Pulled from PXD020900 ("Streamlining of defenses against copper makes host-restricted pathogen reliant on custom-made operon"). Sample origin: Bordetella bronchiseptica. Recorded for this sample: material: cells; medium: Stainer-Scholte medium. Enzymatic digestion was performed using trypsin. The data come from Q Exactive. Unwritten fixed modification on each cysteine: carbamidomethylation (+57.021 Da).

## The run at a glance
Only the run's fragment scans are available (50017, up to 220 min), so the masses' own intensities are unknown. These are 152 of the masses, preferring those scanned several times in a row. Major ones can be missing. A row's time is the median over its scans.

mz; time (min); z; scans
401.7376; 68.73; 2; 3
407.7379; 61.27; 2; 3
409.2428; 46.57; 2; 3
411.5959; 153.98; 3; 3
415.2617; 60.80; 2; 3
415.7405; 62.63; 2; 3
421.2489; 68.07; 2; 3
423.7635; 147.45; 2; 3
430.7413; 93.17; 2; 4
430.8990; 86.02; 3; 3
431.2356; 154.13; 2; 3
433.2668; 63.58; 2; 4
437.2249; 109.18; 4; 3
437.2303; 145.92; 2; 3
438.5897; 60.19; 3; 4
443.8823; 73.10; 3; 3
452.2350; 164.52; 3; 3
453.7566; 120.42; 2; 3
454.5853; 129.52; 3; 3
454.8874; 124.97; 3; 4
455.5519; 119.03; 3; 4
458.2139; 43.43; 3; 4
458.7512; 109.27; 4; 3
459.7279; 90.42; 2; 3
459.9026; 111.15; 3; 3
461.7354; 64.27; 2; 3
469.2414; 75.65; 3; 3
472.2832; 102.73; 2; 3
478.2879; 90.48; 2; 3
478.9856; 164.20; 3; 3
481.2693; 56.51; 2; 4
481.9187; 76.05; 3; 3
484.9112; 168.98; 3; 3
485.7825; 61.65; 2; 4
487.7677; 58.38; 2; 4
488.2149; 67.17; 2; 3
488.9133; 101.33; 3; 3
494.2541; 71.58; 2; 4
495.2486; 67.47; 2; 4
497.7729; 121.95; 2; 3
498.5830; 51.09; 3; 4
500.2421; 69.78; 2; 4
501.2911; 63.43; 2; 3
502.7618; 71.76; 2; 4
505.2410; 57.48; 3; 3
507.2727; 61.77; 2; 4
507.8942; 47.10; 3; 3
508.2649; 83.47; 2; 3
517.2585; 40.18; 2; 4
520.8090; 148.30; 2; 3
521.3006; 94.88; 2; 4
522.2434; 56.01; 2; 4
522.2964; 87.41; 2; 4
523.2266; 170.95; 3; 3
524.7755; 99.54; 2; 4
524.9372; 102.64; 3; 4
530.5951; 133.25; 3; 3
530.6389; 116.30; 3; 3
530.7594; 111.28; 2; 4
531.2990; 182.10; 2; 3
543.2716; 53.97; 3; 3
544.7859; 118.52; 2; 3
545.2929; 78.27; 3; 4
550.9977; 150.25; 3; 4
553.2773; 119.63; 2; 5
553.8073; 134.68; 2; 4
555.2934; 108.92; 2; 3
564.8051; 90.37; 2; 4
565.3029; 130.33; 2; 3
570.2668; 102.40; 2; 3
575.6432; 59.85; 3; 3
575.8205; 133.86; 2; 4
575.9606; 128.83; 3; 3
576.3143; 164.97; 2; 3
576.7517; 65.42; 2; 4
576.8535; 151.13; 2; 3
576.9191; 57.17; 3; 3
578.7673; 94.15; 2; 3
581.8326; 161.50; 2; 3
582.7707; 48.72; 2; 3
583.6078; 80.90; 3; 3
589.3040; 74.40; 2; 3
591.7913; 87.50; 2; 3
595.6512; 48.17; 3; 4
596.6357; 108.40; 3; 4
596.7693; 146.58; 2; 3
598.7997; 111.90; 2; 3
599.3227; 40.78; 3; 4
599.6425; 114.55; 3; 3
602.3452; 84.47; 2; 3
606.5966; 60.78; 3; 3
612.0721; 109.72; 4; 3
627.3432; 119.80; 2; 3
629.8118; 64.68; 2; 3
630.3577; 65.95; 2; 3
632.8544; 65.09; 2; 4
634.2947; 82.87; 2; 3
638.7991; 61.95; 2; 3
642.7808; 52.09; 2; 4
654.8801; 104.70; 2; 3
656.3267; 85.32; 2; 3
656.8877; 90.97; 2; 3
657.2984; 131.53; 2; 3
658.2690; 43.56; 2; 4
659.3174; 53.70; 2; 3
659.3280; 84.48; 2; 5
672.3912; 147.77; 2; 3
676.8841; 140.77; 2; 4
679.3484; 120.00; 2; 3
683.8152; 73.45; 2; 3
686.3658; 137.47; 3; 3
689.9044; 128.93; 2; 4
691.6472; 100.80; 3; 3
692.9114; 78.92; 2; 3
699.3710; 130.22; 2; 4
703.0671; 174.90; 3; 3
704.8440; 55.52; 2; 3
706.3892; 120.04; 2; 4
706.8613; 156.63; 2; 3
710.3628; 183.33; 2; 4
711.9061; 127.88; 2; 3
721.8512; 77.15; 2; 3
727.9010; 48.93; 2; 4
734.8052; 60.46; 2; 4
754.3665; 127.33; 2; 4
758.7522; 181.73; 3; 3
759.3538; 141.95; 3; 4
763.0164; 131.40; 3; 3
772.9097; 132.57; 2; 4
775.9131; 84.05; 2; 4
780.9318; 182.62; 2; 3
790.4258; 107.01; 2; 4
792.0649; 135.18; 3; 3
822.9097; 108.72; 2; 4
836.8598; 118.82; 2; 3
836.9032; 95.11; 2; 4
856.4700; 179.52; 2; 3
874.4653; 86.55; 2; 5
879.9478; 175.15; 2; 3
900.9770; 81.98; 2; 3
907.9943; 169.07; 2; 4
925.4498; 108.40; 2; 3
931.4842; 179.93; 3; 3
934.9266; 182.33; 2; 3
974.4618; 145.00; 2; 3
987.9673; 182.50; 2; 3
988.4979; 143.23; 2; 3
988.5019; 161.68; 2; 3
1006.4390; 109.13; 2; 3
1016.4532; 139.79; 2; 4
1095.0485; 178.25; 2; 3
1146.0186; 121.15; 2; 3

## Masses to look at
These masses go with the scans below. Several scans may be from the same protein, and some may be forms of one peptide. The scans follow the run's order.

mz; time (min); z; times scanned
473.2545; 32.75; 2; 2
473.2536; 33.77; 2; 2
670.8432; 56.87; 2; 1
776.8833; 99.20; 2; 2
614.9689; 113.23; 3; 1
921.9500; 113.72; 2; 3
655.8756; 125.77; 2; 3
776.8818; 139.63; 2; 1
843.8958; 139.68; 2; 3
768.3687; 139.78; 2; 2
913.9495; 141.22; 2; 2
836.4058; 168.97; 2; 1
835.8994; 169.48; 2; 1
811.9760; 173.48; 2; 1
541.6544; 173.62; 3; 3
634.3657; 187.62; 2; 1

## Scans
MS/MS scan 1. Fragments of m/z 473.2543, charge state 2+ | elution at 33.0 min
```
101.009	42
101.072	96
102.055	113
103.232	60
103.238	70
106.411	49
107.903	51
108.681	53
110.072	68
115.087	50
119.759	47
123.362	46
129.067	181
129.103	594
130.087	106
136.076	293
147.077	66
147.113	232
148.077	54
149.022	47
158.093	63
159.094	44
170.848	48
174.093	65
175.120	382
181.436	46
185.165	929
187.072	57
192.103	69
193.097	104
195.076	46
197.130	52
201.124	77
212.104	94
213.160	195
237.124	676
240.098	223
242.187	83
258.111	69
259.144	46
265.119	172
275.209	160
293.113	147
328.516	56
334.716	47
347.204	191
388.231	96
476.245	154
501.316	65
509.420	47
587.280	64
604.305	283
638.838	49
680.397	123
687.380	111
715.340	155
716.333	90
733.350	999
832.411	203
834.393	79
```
Peptide matches:
- LVEQETAR (confidence 0.99)
Ions assigned: {"733.350": "y6", "185.165": "a2", "175.120": "y1", "604.305": "y5", "240.098": "internal-EQ-18", "832.411": "y7", "213.160": "b2", "347.204": "y3", "715.340": "y6-18", "476.245": "y4", "102.055": "imm. E", "101.072": "imm. Q", "258.111": "internal-EQ", "587.280": "y5-17", "158.093": "y1-17"}

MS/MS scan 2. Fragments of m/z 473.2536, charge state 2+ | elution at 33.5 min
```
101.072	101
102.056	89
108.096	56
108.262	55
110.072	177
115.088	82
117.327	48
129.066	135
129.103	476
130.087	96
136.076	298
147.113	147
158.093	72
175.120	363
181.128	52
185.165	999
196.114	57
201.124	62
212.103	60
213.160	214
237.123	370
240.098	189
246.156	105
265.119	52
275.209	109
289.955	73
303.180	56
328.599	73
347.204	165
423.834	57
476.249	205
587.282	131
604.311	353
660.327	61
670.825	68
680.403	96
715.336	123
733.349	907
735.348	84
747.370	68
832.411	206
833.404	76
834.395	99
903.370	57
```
Same precursor as scan 1. The peaks in common include that scan's b2, y1, y3, y4, y5, y6 and y7.
Peptide matches:
- LVEQETAR (confidence 0.99)
Ions assigned: {"185.165": "a2", "733.349": "y6", "175.120": "y1", "604.311": "y5", "213.160": "b2", "832.411": "y7", "476.249": "y4", "347.204": "y3", "587.282": "y5-17", "715.336": "y6-18", "246.156": "y2", "101.072": "imm. Q", "102.056": "imm. E", "158.093": "y1-17"}

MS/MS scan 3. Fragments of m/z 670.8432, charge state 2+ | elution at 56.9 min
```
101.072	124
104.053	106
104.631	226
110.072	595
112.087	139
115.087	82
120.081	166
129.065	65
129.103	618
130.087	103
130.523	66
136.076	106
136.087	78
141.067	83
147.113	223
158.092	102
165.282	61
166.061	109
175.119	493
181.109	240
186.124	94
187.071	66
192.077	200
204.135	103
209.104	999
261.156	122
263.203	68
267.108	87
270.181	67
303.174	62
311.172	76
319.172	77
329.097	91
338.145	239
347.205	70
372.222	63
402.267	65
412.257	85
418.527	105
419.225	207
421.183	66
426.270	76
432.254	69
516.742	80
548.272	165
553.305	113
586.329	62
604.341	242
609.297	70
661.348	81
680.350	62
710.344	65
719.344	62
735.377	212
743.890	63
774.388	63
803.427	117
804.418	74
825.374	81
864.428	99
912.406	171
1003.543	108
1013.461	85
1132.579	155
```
Peptide matches:
- AHETVAAIESAGGK (confidence 0.99)
Ions assigned: {"209.104": "b2", "129.103": "y1-18", "110.072": "imm. H", "181.109": "a2", "338.145": "b3", "147.113": "y1", "419.225": "y5", "548.272": "y6", "1132.579": "y12", "261.156": "y3", "803.427": "y9", "1003.543": "y11", "204.135": "y2", "130.087": "y1-17", "186.124": "y2-18", "661.348": "y7", "609.297": "b6", "421.183": "b4-18"}

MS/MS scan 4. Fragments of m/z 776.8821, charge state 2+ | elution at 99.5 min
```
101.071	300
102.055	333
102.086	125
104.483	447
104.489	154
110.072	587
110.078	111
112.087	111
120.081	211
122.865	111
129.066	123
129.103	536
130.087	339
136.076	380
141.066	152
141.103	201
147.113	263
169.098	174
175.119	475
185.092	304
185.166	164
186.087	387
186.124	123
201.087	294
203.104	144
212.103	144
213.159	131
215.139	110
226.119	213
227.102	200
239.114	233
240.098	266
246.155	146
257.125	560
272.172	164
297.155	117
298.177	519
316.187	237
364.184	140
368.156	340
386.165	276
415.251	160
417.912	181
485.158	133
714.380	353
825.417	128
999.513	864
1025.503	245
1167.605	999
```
Peptide matches:
- QGAEPAPSTPEELAR (confidence 0.99)
Ions assigned: {"1167.605": "y11", "999.513": "y9", "257.125": "b3", "175.119": "y1", "186.087": "b2", "714.380": "y6", "368.156": "b4-18", "102.055": "imm. E", "101.071": "a1", "386.165": "b4", "240.098": "b3-17", "239.114": "b3-18", "246.155": "y2", "112.087": "imm. R-17"}

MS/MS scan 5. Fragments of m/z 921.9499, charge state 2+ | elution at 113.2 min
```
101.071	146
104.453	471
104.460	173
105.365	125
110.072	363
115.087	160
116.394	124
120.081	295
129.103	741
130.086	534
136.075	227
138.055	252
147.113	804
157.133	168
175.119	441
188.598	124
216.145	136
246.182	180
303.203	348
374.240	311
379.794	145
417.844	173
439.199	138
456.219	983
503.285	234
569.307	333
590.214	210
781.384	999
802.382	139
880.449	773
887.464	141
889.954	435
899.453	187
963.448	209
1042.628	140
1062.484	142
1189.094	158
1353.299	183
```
Peptide matches:
- RSPDLPDVPTM[+15.9949]DEAGVK (confidence 0.99)
Ions assigned: {"781.384": "b7", "456.219": "b4", "147.113": "y1", "880.449": "b8", "129.103": "y1-18", "130.086": "y1-17", "889.954": "parent-64(2+)", "303.203": "y3", "569.307": "b5", "374.240": "y4", "503.285": "y5", "590.214": "internal-PTM[+15.9949]DE", "963.448": "y9", "899.453": "y9-64", "246.182": "y2", "439.199": "b4-17", "216.145": "a2"}

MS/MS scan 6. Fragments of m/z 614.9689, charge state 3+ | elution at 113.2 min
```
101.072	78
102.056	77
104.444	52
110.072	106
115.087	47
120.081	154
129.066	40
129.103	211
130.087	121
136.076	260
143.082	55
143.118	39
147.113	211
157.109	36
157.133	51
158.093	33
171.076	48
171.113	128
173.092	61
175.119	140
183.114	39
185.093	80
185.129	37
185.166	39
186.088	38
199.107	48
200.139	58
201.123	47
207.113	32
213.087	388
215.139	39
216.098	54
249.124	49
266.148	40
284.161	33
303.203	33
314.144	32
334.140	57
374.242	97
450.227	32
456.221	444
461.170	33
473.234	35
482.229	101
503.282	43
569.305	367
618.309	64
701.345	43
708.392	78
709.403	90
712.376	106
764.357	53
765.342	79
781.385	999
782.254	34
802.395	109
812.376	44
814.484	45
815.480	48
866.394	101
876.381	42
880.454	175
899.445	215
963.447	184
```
Same neutral mass as scan 5, in a different charge state and at about the same time. The peaks in common include that scan's b5, b7, b8, y1, y3, y4, y5 and y9.
Peptide matches:
- RSPDLPDVPTM[+15.9949]DEAGVK (confidence 0.99)
Ions assigned: {"781.385": "b7", "456.221": "b4", "213.087": "internal-PD", "569.305": "b5", "899.445": "y9-64", "129.103": "y1-18", "147.113": "y1", "963.447": "y9", "880.454": "b8", "171.113": "internal-PT-28", "130.087": "y1-17", "802.395": "y8-64", "866.394": "y8", "482.229": "y9(2+)", "374.242": "y4", "185.093": "internal-SP", "765.342": "y7", "101.072": "internal-AG-28", "102.056": "imm. E", "618.309": "y6", "764.357": "b7-17", "199.107": "internal-PT", "503.282": "y5", "701.345": "y7-64", "129.066": "internal-AG", "303.203": "y3", "461.170": "internal-PTM[+15.9949]D", "450.227": "y9-64(2+)"}

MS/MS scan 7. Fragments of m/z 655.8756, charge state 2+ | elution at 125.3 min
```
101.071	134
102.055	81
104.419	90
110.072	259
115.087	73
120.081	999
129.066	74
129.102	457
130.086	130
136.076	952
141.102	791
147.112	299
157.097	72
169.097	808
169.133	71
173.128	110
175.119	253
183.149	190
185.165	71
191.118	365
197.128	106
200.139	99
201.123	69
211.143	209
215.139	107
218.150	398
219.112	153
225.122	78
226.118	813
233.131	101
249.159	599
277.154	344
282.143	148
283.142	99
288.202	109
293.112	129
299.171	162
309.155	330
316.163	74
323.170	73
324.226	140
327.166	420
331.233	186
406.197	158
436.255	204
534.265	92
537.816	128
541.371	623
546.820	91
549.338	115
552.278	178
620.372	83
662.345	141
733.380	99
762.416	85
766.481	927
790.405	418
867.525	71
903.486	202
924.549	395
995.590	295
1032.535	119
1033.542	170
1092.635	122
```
Peptide matches:
- FAPAGTPQPIIAK (confidence 0.99)
Ions assigned: {"120.081": "imm. F", "766.481": "y7", "226.118": "internal-PAG", "541.371": "y5", "129.102": "y1-18", "327.166": "internal-TPQ", "218.150": "y2", "924.549": "y9", "191.118": "a2", "309.155": "internal-TPQ-18", "147.112": "y1", "995.590": "y10", "436.255": "internal-PQPI", "331.233": "y3", "552.278": "internal-PAGTPQ", "219.112": "b2", "324.226": "internal-PII", "101.071": "imm. Q", "130.086": "y1-17", "537.816": "y11-18(2+)", "1092.635": "y11", "549.338": "internal-PQPII", "200.139": "y2-18", "546.820": "y11(2+)", "620.372": "internal-PQPIIA", "316.163": "b3", "323.170": "internal-PQP", "867.525": "y8", "201.123": "y2-17"}

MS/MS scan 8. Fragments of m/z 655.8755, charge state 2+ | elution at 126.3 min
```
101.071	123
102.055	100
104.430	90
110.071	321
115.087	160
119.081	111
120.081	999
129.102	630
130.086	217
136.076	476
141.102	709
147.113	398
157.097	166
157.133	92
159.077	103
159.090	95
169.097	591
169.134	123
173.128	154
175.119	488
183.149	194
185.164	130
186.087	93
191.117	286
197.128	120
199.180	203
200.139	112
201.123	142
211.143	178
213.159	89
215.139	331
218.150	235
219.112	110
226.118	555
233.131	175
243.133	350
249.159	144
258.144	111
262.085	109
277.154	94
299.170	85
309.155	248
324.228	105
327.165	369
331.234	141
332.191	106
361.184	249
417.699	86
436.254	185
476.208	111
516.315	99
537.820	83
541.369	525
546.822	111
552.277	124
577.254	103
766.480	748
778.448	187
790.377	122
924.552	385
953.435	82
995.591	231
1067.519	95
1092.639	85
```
The same precursor as scan 7. Recurring here: that scan's y2, y3, y5, y7, y9, y10, y11 and y11(2+).
Peptide matches:
- FAPAGTPQPIIAK (confidence 0.99)
Ions assigned: {"120.081": "imm. F", "766.480": "y7", "129.102": "y1-18", "226.118": "internal-PAG", "541.369": "y5", "147.113": "y1", "924.552": "y9", "327.165": "internal-TPQ", "191.117": "a2", "309.155": "internal-TPQ-18", "218.150": "y2", "995.591": "y10", "130.086": "y1-17", "436.254": "internal-PQPI", "201.123": "y2-17", "331.234": "y3", "552.277": "internal-PAGTPQ", "101.071": "imm. Q", "200.139": "y2-18", "546.822": "y11(2+)", "219.112": "b2", "324.228": "internal-PII", "1092.639": "y11", "537.820": "y11-18(2+)"}

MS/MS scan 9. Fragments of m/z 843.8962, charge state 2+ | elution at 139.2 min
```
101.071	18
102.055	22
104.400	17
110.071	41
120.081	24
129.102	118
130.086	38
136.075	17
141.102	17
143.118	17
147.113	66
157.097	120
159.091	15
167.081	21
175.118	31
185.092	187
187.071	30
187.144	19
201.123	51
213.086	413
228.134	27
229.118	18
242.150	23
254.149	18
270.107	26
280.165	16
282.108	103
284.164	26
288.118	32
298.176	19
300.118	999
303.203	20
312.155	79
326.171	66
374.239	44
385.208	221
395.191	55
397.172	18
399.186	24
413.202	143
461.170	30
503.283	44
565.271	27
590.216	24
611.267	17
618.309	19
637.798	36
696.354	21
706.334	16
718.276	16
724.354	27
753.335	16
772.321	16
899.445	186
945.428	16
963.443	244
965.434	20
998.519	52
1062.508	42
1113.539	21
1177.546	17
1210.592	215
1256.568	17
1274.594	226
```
Relative to scan 6, the neutral mass is about 156.11 Da lighter. The peaks in common include scan 6's y1, y3, y4, y5, y6 and y9. Moved by the same mass: that scan's b4 to 300.118 (b3 here), b5 to 413.202 (b4 here), b8 to 724.354 (b7 here).
Peptide matches:
- SPDLPDVPTM[+15.9949]DEAGVK (confidence 0.99)
Ions assigned: {"300.118": "b3", "213.086": "internal-PD", "963.443": "y9", "1274.594": "y12", "385.208": "a4", "1210.592": "y12-64", "185.092": "b2", "899.445": "y9-64", "413.202": "b4", "157.097": "a2", "129.102": "y1-18", "282.108": "b3-18", "312.155": "internal-PDV", "326.171": "internal-PDL", "147.113": "y1", "395.191": "b4-18", "998.519": "y10-64", "201.123": "internal-DL-28", "503.283": "y5", "374.239": "y4", "1062.508": "y10", "130.086": "y1-17", "637.798": "y12(2+)", "461.170": "internal-PTM[+15.9949]D", "724.354": "b7", "228.134": "internal-AGV", "102.055": "imm. E", "167.081": "b2-18", "1113.539": "y11-64", "696.354": "a7", "303.203": "y3", "618.309": "y6", "298.176": "internal-VPT", "229.118": "internal-DL", "1177.546": "y11", "280.165": "internal-VPT-18", "706.334": "b7-18", "945.428": "y9-18"}

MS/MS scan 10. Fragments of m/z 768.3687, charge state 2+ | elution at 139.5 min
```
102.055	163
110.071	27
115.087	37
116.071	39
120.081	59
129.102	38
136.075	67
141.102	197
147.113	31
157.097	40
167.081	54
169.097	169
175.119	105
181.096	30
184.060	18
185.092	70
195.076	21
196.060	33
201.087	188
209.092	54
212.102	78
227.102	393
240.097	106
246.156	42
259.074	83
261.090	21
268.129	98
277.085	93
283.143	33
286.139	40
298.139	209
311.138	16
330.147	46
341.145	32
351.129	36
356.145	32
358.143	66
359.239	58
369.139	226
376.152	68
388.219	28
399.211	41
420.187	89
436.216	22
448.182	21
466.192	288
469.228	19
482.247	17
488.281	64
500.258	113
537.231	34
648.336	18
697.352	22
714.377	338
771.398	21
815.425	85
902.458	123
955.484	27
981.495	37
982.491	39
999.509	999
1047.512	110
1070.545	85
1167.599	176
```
Relative to scan 4, this peptide measures about 17.03 Da lighter. Shared peaks include that scan's y1, y2, y6, y9 and y11. Moved by the same mass: that scan's b3 to 240.097, b4 to 369.139.
Peptide matches:
- [-17.0265]-QGAEPAPSTPEELAR (confidence 0.99)
Ions assigned: {"999.509": "y9", "227.102": "internal-EP", "714.377": "y6", "466.192": "b5", "369.139": "b4", "298.139": "internal-AEP", "141.102": "internal-PA-28", "201.087": "internal-AE", "1167.599": "y11", "169.097": "internal-PA", "102.055": "imm. E", "902.458": "y8", "500.258": "y9(2+)", "240.097": "b3", "175.119": "y1", "268.129": "internal-PST-18", "1070.545": "y10", "815.425": "y7", "212.102": "a3", "185.092": "internal-PS", "488.281": "y4", "359.239": "y3", "167.081": "internal-PS-18", "209.092": "internal-EP-18", "246.156": "y2", "399.211": "y7-18(2+)", "286.139": "internal-PST", "157.097": "internal-PS-28", "982.491": "y9-17", "981.495": "y9-18", "351.129": "b4-18", "537.231": "b6", "356.145": "internal-PEE", "341.145": "a4", "697.352": "y6-17", "448.182": "b5-18", "469.228": "internal-PEEL"}

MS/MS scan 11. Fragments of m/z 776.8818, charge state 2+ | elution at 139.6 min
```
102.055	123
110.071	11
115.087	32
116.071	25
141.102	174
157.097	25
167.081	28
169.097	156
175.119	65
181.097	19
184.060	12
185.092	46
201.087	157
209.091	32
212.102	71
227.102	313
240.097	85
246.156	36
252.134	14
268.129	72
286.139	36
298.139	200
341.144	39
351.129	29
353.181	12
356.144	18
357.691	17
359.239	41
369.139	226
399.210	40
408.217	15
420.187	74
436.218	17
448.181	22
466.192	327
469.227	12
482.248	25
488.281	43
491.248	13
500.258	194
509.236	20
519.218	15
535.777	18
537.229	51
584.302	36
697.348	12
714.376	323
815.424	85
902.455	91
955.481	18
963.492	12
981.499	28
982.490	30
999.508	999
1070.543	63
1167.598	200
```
Same precursor as scan 4, but 40 min later. Shared peaks include scan 4's y1, y2, y6, y9 and y11.
Peptide matches:
- QGAEPAPSTPEELAR (confidence 0.99)
Ions assigned: {"999.508": "y9", "466.192": "b5-17", "714.376": "y6", "227.102": "internal-EP", "369.139": "b4-17", "1167.598": "y11", "298.139": "internal-AEP", "500.258": "y9(2+)", "141.102": "internal-PA-28", "201.087": "internal-AE", "169.097": "internal-PA", "102.055": "imm. E", "902.455": "y8", "240.097": "b3-17", "815.424": "y7", "268.129": "internal-PST-18", "175.119": "y1", "1070.543": "y10", "537.229": "b6-17", "185.092": "internal-PS", "488.281": "y4", "359.239": "y3", "399.210": "y7-18(2+)", "584.302": "y11(2+)", "246.156": "y2", "286.139": "internal-PST", "209.091": "internal-EP-18", "982.490": "y9-17", "167.081": "internal-PS-18", "981.499": "y9-18", "157.097": "internal-PS-28", "535.777": "y10(2+)", "356.144": "internal-PEE", "408.217": "y7(2+)", "491.248": "y9-18(2+)", "469.227": "internal-PEEL", "353.181": "internal-PAPS", "697.348": "y6-17"}

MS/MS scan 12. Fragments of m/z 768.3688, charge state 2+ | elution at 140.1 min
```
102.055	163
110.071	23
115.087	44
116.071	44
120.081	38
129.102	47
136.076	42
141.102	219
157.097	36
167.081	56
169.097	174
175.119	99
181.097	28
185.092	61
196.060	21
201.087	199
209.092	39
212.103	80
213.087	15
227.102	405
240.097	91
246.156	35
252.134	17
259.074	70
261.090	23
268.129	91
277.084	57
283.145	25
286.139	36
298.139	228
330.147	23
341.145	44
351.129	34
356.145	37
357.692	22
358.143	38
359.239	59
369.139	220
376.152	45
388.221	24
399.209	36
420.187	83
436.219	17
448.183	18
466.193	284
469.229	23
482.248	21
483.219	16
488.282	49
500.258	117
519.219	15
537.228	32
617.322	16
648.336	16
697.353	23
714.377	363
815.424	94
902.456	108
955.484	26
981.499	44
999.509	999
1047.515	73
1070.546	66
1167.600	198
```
The same precursor as scan 10. Recurring here: that scan's y4, y6, y7, y8, y9, y9(2+), y10 and y11.
Peptide matches:
- [-17.0265]-QGAEPAPSTPEELAR (confidence 0.99)
Ions assigned: {"999.509": "y9", "227.102": "internal-EP", "714.377": "y6", "466.193": "b5", "298.139": "internal-AEP", "369.139": "b4", "141.102": "internal-PA-28", "201.087": "internal-AE", "1167.600": "y11", "169.097": "internal-PA", "102.055": "imm. E", "500.258": "y9(2+)", "902.456": "y8", "175.119": "y1", "815.424": "y7", "240.097": "b3", "268.129": "internal-PST-18", "212.103": "a3", "1070.546": "y10", "185.092": "internal-PS", "359.239": "y3", "167.081": "internal-PS-18", "488.282": "y4", "341.145": "a4", "981.499": "y9-18", "209.092": "internal-EP-18", "356.145": "internal-PEE", "399.209": "y7-18(2+)", "157.097": "internal-PS-28", "286.139": "internal-PST", "246.156": "y2", "351.129": "b4-18", "537.228": "b6", "697.353": "y6-17", "469.229": "internal-PEEL", "448.183": "b5-18", "617.322": "y5", "519.219": "b6-18"}

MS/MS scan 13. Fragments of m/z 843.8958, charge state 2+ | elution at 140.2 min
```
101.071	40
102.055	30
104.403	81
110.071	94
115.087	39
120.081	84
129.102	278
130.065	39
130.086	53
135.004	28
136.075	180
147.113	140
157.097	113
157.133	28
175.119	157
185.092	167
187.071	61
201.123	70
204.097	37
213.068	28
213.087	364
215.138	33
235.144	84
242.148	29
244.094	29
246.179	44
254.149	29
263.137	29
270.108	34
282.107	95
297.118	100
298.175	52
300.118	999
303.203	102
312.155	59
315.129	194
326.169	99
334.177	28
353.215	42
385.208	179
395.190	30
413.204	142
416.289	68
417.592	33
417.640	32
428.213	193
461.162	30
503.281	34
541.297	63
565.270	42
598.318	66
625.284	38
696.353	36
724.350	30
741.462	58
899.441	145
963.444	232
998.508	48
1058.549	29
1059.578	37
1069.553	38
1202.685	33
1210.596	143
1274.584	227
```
The same precursor as scan 9. The peaks in common include scan 9's b3, b4, b7, y1, y3, y5, y9 and y12.
Peptide matches:
- SPDLPDVPTM[+15.9949]DEAGVK (confidence 0.99)
Ions assigned: {"300.118": "b3", "129.102": "y1-18", "963.444": "y9", "1274.584": "y12", "385.208": "a4", "185.092": "b2", "899.441": "y9-64", "1210.596": "y12-64", "413.204": "b4", "147.113": "y1", "157.097": "a2", "303.203": "y3", "326.169": "internal-PDL", "282.107": "b3-18", "312.155": "internal-PDV", "130.086": "y1-17", "298.175": "internal-VPT", "998.508": "y10-64", "246.179": "y2", "625.284": "b6", "696.353": "a7", "503.281": "y5", "395.190": "b4-18", "102.055": "imm. E", "724.350": "b7"}

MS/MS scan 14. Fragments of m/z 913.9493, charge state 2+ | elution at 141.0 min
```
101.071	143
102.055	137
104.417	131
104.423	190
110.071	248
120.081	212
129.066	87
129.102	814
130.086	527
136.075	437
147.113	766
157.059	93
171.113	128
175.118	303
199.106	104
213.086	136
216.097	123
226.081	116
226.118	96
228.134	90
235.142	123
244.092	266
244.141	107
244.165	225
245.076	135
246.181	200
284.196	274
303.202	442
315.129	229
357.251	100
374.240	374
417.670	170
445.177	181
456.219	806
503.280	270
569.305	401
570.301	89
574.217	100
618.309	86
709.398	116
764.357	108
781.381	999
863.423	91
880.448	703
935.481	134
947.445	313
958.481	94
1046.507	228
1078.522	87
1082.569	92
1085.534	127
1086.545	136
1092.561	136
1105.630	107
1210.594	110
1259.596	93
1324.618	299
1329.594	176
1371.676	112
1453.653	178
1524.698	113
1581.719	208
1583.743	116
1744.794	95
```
Relative to scan 6, this peptide measures about 16.00 Da lighter. The peaks in common include scan 6's b5, b7, b8, y1, y3, y4, y5 and y6. Moved by the same mass: scan 6's y9 to 947.445.
Peptide matches:
- RSPDLPDVPTMDEAGVK (confidence 0.99)
Ions assigned: {"781.381": "b7", "129.102": "y1-18", "456.219": "b4", "147.113": "y1", "880.448": "b8", "130.086": "y1-17", "303.202": "y3", "569.305": "b5", "374.240": "y4", "947.445": "y9", "1324.618": "b12", "503.280": "y5", "1046.507": "y10", "1581.719": "b15", "246.181": "y2", "445.177": "internal-PTMD", "1453.653": "b13", "101.071": "internal-AG-28", "102.055": "imm. E", "213.086": "internal-PD", "245.076": "internal-DE", "171.113": "internal-PT-28", "1583.743": "y15", "1524.698": "b14", "1371.676": "y13", "764.357": "b7-17", "244.141": "b2", "199.106": "internal-PT", "574.217": "internal-PTMDE", "863.423": "b8-17", "228.134": "internal-AGV", "129.066": "internal-AG", "618.309": "y6"}

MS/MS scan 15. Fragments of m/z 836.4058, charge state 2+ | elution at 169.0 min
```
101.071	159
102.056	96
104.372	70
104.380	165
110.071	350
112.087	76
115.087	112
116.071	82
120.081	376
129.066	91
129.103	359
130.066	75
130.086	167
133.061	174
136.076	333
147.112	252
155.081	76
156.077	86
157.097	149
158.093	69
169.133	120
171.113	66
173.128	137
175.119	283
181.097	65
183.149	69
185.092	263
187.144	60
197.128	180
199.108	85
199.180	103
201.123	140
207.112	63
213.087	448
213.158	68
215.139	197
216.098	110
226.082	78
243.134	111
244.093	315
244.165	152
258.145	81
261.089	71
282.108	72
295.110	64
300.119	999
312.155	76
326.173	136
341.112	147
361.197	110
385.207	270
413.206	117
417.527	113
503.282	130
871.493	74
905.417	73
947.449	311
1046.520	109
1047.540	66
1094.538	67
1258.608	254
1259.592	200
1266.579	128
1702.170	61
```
Peptide matches:
- SPDLPDVPTMDEAGVK isolated at M+1 (confidence 0.90)
Ions assigned: {"300.119": "b3", "129.103": "y1-18", "947.449": "y9", "385.207": "a4", "185.092": "b2", "1258.608": "y12", "147.112": "y1", "130.086": "y1-17", "157.097": "a2", "326.173": "internal-PDL", "503.282": "y5", "413.206": "b4", "1046.520": "y10", "102.056": "imm. E", "312.155": "internal-PDV", "282.108": "b3-18"}

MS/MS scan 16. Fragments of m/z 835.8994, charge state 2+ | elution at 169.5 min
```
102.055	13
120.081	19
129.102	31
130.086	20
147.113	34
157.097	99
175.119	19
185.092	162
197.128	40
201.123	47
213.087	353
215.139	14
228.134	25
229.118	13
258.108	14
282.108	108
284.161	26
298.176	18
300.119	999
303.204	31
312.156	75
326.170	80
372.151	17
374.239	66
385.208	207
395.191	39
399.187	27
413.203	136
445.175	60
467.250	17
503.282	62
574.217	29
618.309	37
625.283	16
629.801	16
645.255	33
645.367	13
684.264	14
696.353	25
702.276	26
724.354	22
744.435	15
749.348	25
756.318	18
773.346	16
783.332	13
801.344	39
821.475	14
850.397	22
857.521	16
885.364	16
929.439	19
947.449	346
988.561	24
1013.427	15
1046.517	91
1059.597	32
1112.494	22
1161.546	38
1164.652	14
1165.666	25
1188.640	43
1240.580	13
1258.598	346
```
Against scan 13, the neutral mass is about 15.99 Da lighter. Recurring here: that scan's b2, b3, b4, b6, b7, y1, y3 and y5. Moved by the same mass: scan 13's y9 to 947.449, y12 to 1258.598.
Peptide matches:
- SPDLPDVPTMDEAGVK (confidence 0.99)
Ions assigned: {"300.119": "b3", "213.087": "internal-PD", "1258.598": "y12", "947.449": "y9", "385.208": "a4", "185.092": "b2", "413.203": "b4", "282.108": "b3-18", "157.097": "a2", "1046.517": "y10", "326.170": "internal-PDL", "312.156": "internal-PDV", "374.239": "y4", "503.282": "y5", "445.175": "internal-PTMD", "201.123": "internal-DL-28", "197.128": "internal-VP", "395.191": "b4-18", "1161.546": "y11", "618.309": "y6", "147.113": "y1", "645.255": "internal-PTMDEA", "129.102": "y1-18", "303.204": "y3", "574.217": "internal-PTMDE", "228.134": "internal-AGV", "749.348": "y7", "696.353": "a7", "724.354": "b7", "850.397": "y8", "130.086": "y1-17", "929.439": "y9-18", "298.176": "internal-VPT", "625.283": "b6", "629.801": "y12(2+)", "258.108": "internal-EAG", "1240.580": "y12-18", "102.055": "imm. E", "229.118": "internal-DL"}

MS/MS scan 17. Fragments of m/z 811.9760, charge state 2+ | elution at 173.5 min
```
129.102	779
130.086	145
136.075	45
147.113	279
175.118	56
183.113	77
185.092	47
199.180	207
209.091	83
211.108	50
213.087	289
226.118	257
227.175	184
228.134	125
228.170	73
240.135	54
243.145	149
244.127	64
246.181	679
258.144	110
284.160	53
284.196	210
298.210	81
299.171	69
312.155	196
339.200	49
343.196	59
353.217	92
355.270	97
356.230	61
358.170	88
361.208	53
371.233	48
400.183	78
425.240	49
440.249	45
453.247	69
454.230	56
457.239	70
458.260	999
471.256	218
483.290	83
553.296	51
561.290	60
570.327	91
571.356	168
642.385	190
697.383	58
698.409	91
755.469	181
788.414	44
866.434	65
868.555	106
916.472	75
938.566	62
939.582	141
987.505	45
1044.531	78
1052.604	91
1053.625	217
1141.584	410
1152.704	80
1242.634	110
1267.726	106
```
Peptide matches:
- INKDVNALLALPDVK (confidence 0.99)
Ions assigned: {"458.260": "y4", "129.102": "y1-18", "246.181": "y2", "213.087": "internal-PD", "147.113": "y1", "471.256": "b4", "1053.625": "y10", "312.155": "internal-PDV", "642.385": "y6", "755.469": "y7", "571.356": "y5", "243.145": "internal-NK", "130.086": "y1-17", "939.582": "y9", "228.134": "b2", "868.555": "y8", "1267.726": "y12", "1052.604": "b10", "570.327": "b5", "698.409": "y13(2+)", "358.170": "internal-NKD", "298.210": "internal-ALL", "1152.704": "y11", "400.183": "internal-DVNA", "228.170": "y2-18", "457.239": "internal-NKDV", "453.247": "b4-18", "299.171": "internal-NAL", "244.127": "internal-KD", "356.230": "b3", "343.196": "y3-18", "454.230": "b4-17", "361.208": "y3", "553.296": "b5-17", "211.108": "b2-17", "339.200": "b3-17", "425.240": "internal-LPDV", "185.092": "internal-PD-28", "440.249": "y4-18"}
Probably co-isolated: ILGVTPGAGANLGLDEK (2+, m/z 812.95): b2 227.175, b3 284.196, y5 561.290, y7 788.414, y9 916.472, y10 987.505, y11 1044.531, y12 1141.584, y13 1242.634

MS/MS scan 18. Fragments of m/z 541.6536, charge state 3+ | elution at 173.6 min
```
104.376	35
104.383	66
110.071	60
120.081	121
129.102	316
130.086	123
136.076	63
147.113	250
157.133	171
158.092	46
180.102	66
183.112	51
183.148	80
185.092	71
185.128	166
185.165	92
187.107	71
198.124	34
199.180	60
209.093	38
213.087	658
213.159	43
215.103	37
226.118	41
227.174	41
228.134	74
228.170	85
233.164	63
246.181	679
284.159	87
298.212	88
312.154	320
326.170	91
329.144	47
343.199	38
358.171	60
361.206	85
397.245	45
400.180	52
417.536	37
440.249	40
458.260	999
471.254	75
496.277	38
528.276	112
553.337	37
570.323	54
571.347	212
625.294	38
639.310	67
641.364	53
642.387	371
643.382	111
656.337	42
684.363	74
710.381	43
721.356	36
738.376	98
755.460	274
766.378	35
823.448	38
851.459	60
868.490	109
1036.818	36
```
The same neutral mass as scan 17, in a different charge state and at about the same time. Recurring here: scan 17's b5, y1, y2, y3, y4, y5, y6 and y7.
Peptide matches:
- INKDVNALLALPDVK (confidence 0.99)
Ions assigned: {"458.260": "y4", "246.181": "y2", "213.087": "internal-PD", "642.387": "y6", "312.154": "internal-PDV", "129.102": "y1-18", "755.460": "y7", "147.113": "y1", "571.347": "y5", "157.133": "internal-AL-28", "185.128": "internal-AL", "130.086": "y1-17", "868.490": "b8", "738.376": "b7-17", "326.170": "internal-LPD", "298.212": "internal-ALL", "361.206": "y3", "228.170": "y2-18", "471.254": "b4", "228.134": "b2", "684.363": "b6", "187.107": "internal-DV-28", "185.092": "internal-PD-28", "851.459": "b8-17", "199.180": "internal-LL-28", "358.171": "internal-NKD", "570.323": "b5", "400.180": "internal-DVNA", "329.144": "internal-DVN", "227.174": "internal-LL", "440.249": "y4-18", "343.199": "y3-18", "215.103": "internal-DV", "553.337": "y5-18"}

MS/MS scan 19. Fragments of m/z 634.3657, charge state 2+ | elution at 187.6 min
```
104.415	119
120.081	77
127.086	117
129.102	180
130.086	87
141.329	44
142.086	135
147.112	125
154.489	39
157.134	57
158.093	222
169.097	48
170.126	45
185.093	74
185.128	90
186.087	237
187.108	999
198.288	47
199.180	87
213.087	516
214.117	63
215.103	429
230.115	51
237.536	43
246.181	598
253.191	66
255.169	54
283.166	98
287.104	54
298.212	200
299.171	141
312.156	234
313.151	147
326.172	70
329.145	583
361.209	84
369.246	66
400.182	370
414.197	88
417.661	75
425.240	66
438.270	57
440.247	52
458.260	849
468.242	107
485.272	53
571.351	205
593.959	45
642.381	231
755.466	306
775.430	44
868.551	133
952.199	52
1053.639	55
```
Against scan 17, this peptide measures about 355.22 Da lighter. Recurring here: that scan's y2, y3, y4, y5, y6, y7, y8 and y10. Shifted by that mass: scan 17's b5 to 215.103 (b2 here).
Peptide matches:
- DVNALLALPDVK (confidence 0.99)
Ions assigned: {"187.108": "a2", "458.260": "y4", "246.181": "y2", "329.145": "b3", "213.087": "internal-PD", "215.103": "b2", "400.182": "b4", "755.466": "y7", "186.087": "internal-NA", "312.156": "internal-PDV", "642.381": "y6", "158.093": "internal-NA-28", "571.351": "y5", "298.212": "internal-ALL", "129.102": "y1-18", "299.171": "internal-NAL", "868.551": "y8", "147.112": "y1", "185.128": "internal-AL", "130.086": "y1-17", "361.209": "y3", "185.093": "internal-PD-28", "326.172": "internal-LPD", "425.240": "internal-LPDV", "214.117": "internal-VN", "157.134": "internal-AL-28", "1053.639": "y10", "440.247": "y4-18"}

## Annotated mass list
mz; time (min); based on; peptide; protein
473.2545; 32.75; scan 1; LVEQETAR; Tripartite tricarboxylate transporter family receptor (A0ABR4RGP8)
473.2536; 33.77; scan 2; LVEQETAR; Tripartite tricarboxylate transporter family receptor (A0ABR4RGP8)
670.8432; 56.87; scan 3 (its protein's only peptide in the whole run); AHETVAAIESAGGK; Probable short-chain dehydrogenase (A0A0H3LND1) (rests on one peptide)
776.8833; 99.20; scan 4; QGAEPAPSTPEELAR; Tripartite tricarboxylate transporter family receptor (A0ABR4RGP8)
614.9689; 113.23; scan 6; RSPDLPDVPTM[+15.9949]DEAGVK; Tripartite tricarboxylate transporter family receptor (A0ABR4RGP8)
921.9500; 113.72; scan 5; RSPDLPDVPTM[+15.9949]DEAGVK; Tripartite tricarboxylate transporter family receptor (A0ABR4RGP8)
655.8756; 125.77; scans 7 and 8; FAPAGTPQPIIAK; Tripartite tricarboxylate transporter family receptor (A0ABR4RGP8)
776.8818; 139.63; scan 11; QGAEPAPSTPEELAR; Tripartite tricarboxylate transporter family receptor (A0ABR4RGP8)
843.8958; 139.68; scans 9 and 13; SPDLPDVPTM[+15.9949]DEAGVK; Tripartite tricarboxylate transporter family receptor (A0ABR4RGP8)
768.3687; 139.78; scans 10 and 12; [-17.0265]-QGAEPAPSTPEELAR; Tripartite tricarboxylate transporter family receptor (A0ABR4RGP8)
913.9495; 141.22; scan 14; RSPDLPDVPTMDEAGVK; Tripartite tricarboxylate transporter family receptor (A0ABR4RGP8)
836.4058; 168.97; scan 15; SPDLPDVPTMDEAGVK isolated at M+1; Tripartite tricarboxylate transporter family receptor (A0ABR4RGP8)
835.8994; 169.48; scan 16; SPDLPDVPTMDEAGVK; Tripartite tricarboxylate transporter family receptor (A0ABR4RGP8)
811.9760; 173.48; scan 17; INKDVNALLALPDVK; Tripartite tricarboxylate transporter family receptor (A0ABR4RGP8)
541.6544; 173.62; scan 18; INKDVNALLALPDVK; Tripartite tricarboxylate transporter family receptor (A0ABR4RGP8)
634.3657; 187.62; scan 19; DVNALLALPDVK; Tripartite tricarboxylate transporter family receptor (A0ABR4RGP8)

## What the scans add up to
- Scans 1, 2, 4, 5, 6, 7, 8, 9, 10, 11, 12, 13, 14, 15, 16, 17, 18 and 19: 7 peptides of Tripartite tricarboxylate transporter family receptor (L490_0923, A0ABR4RGP8). These scans cover residues 234-250, 261-288 and 294-316 of its 329 residues.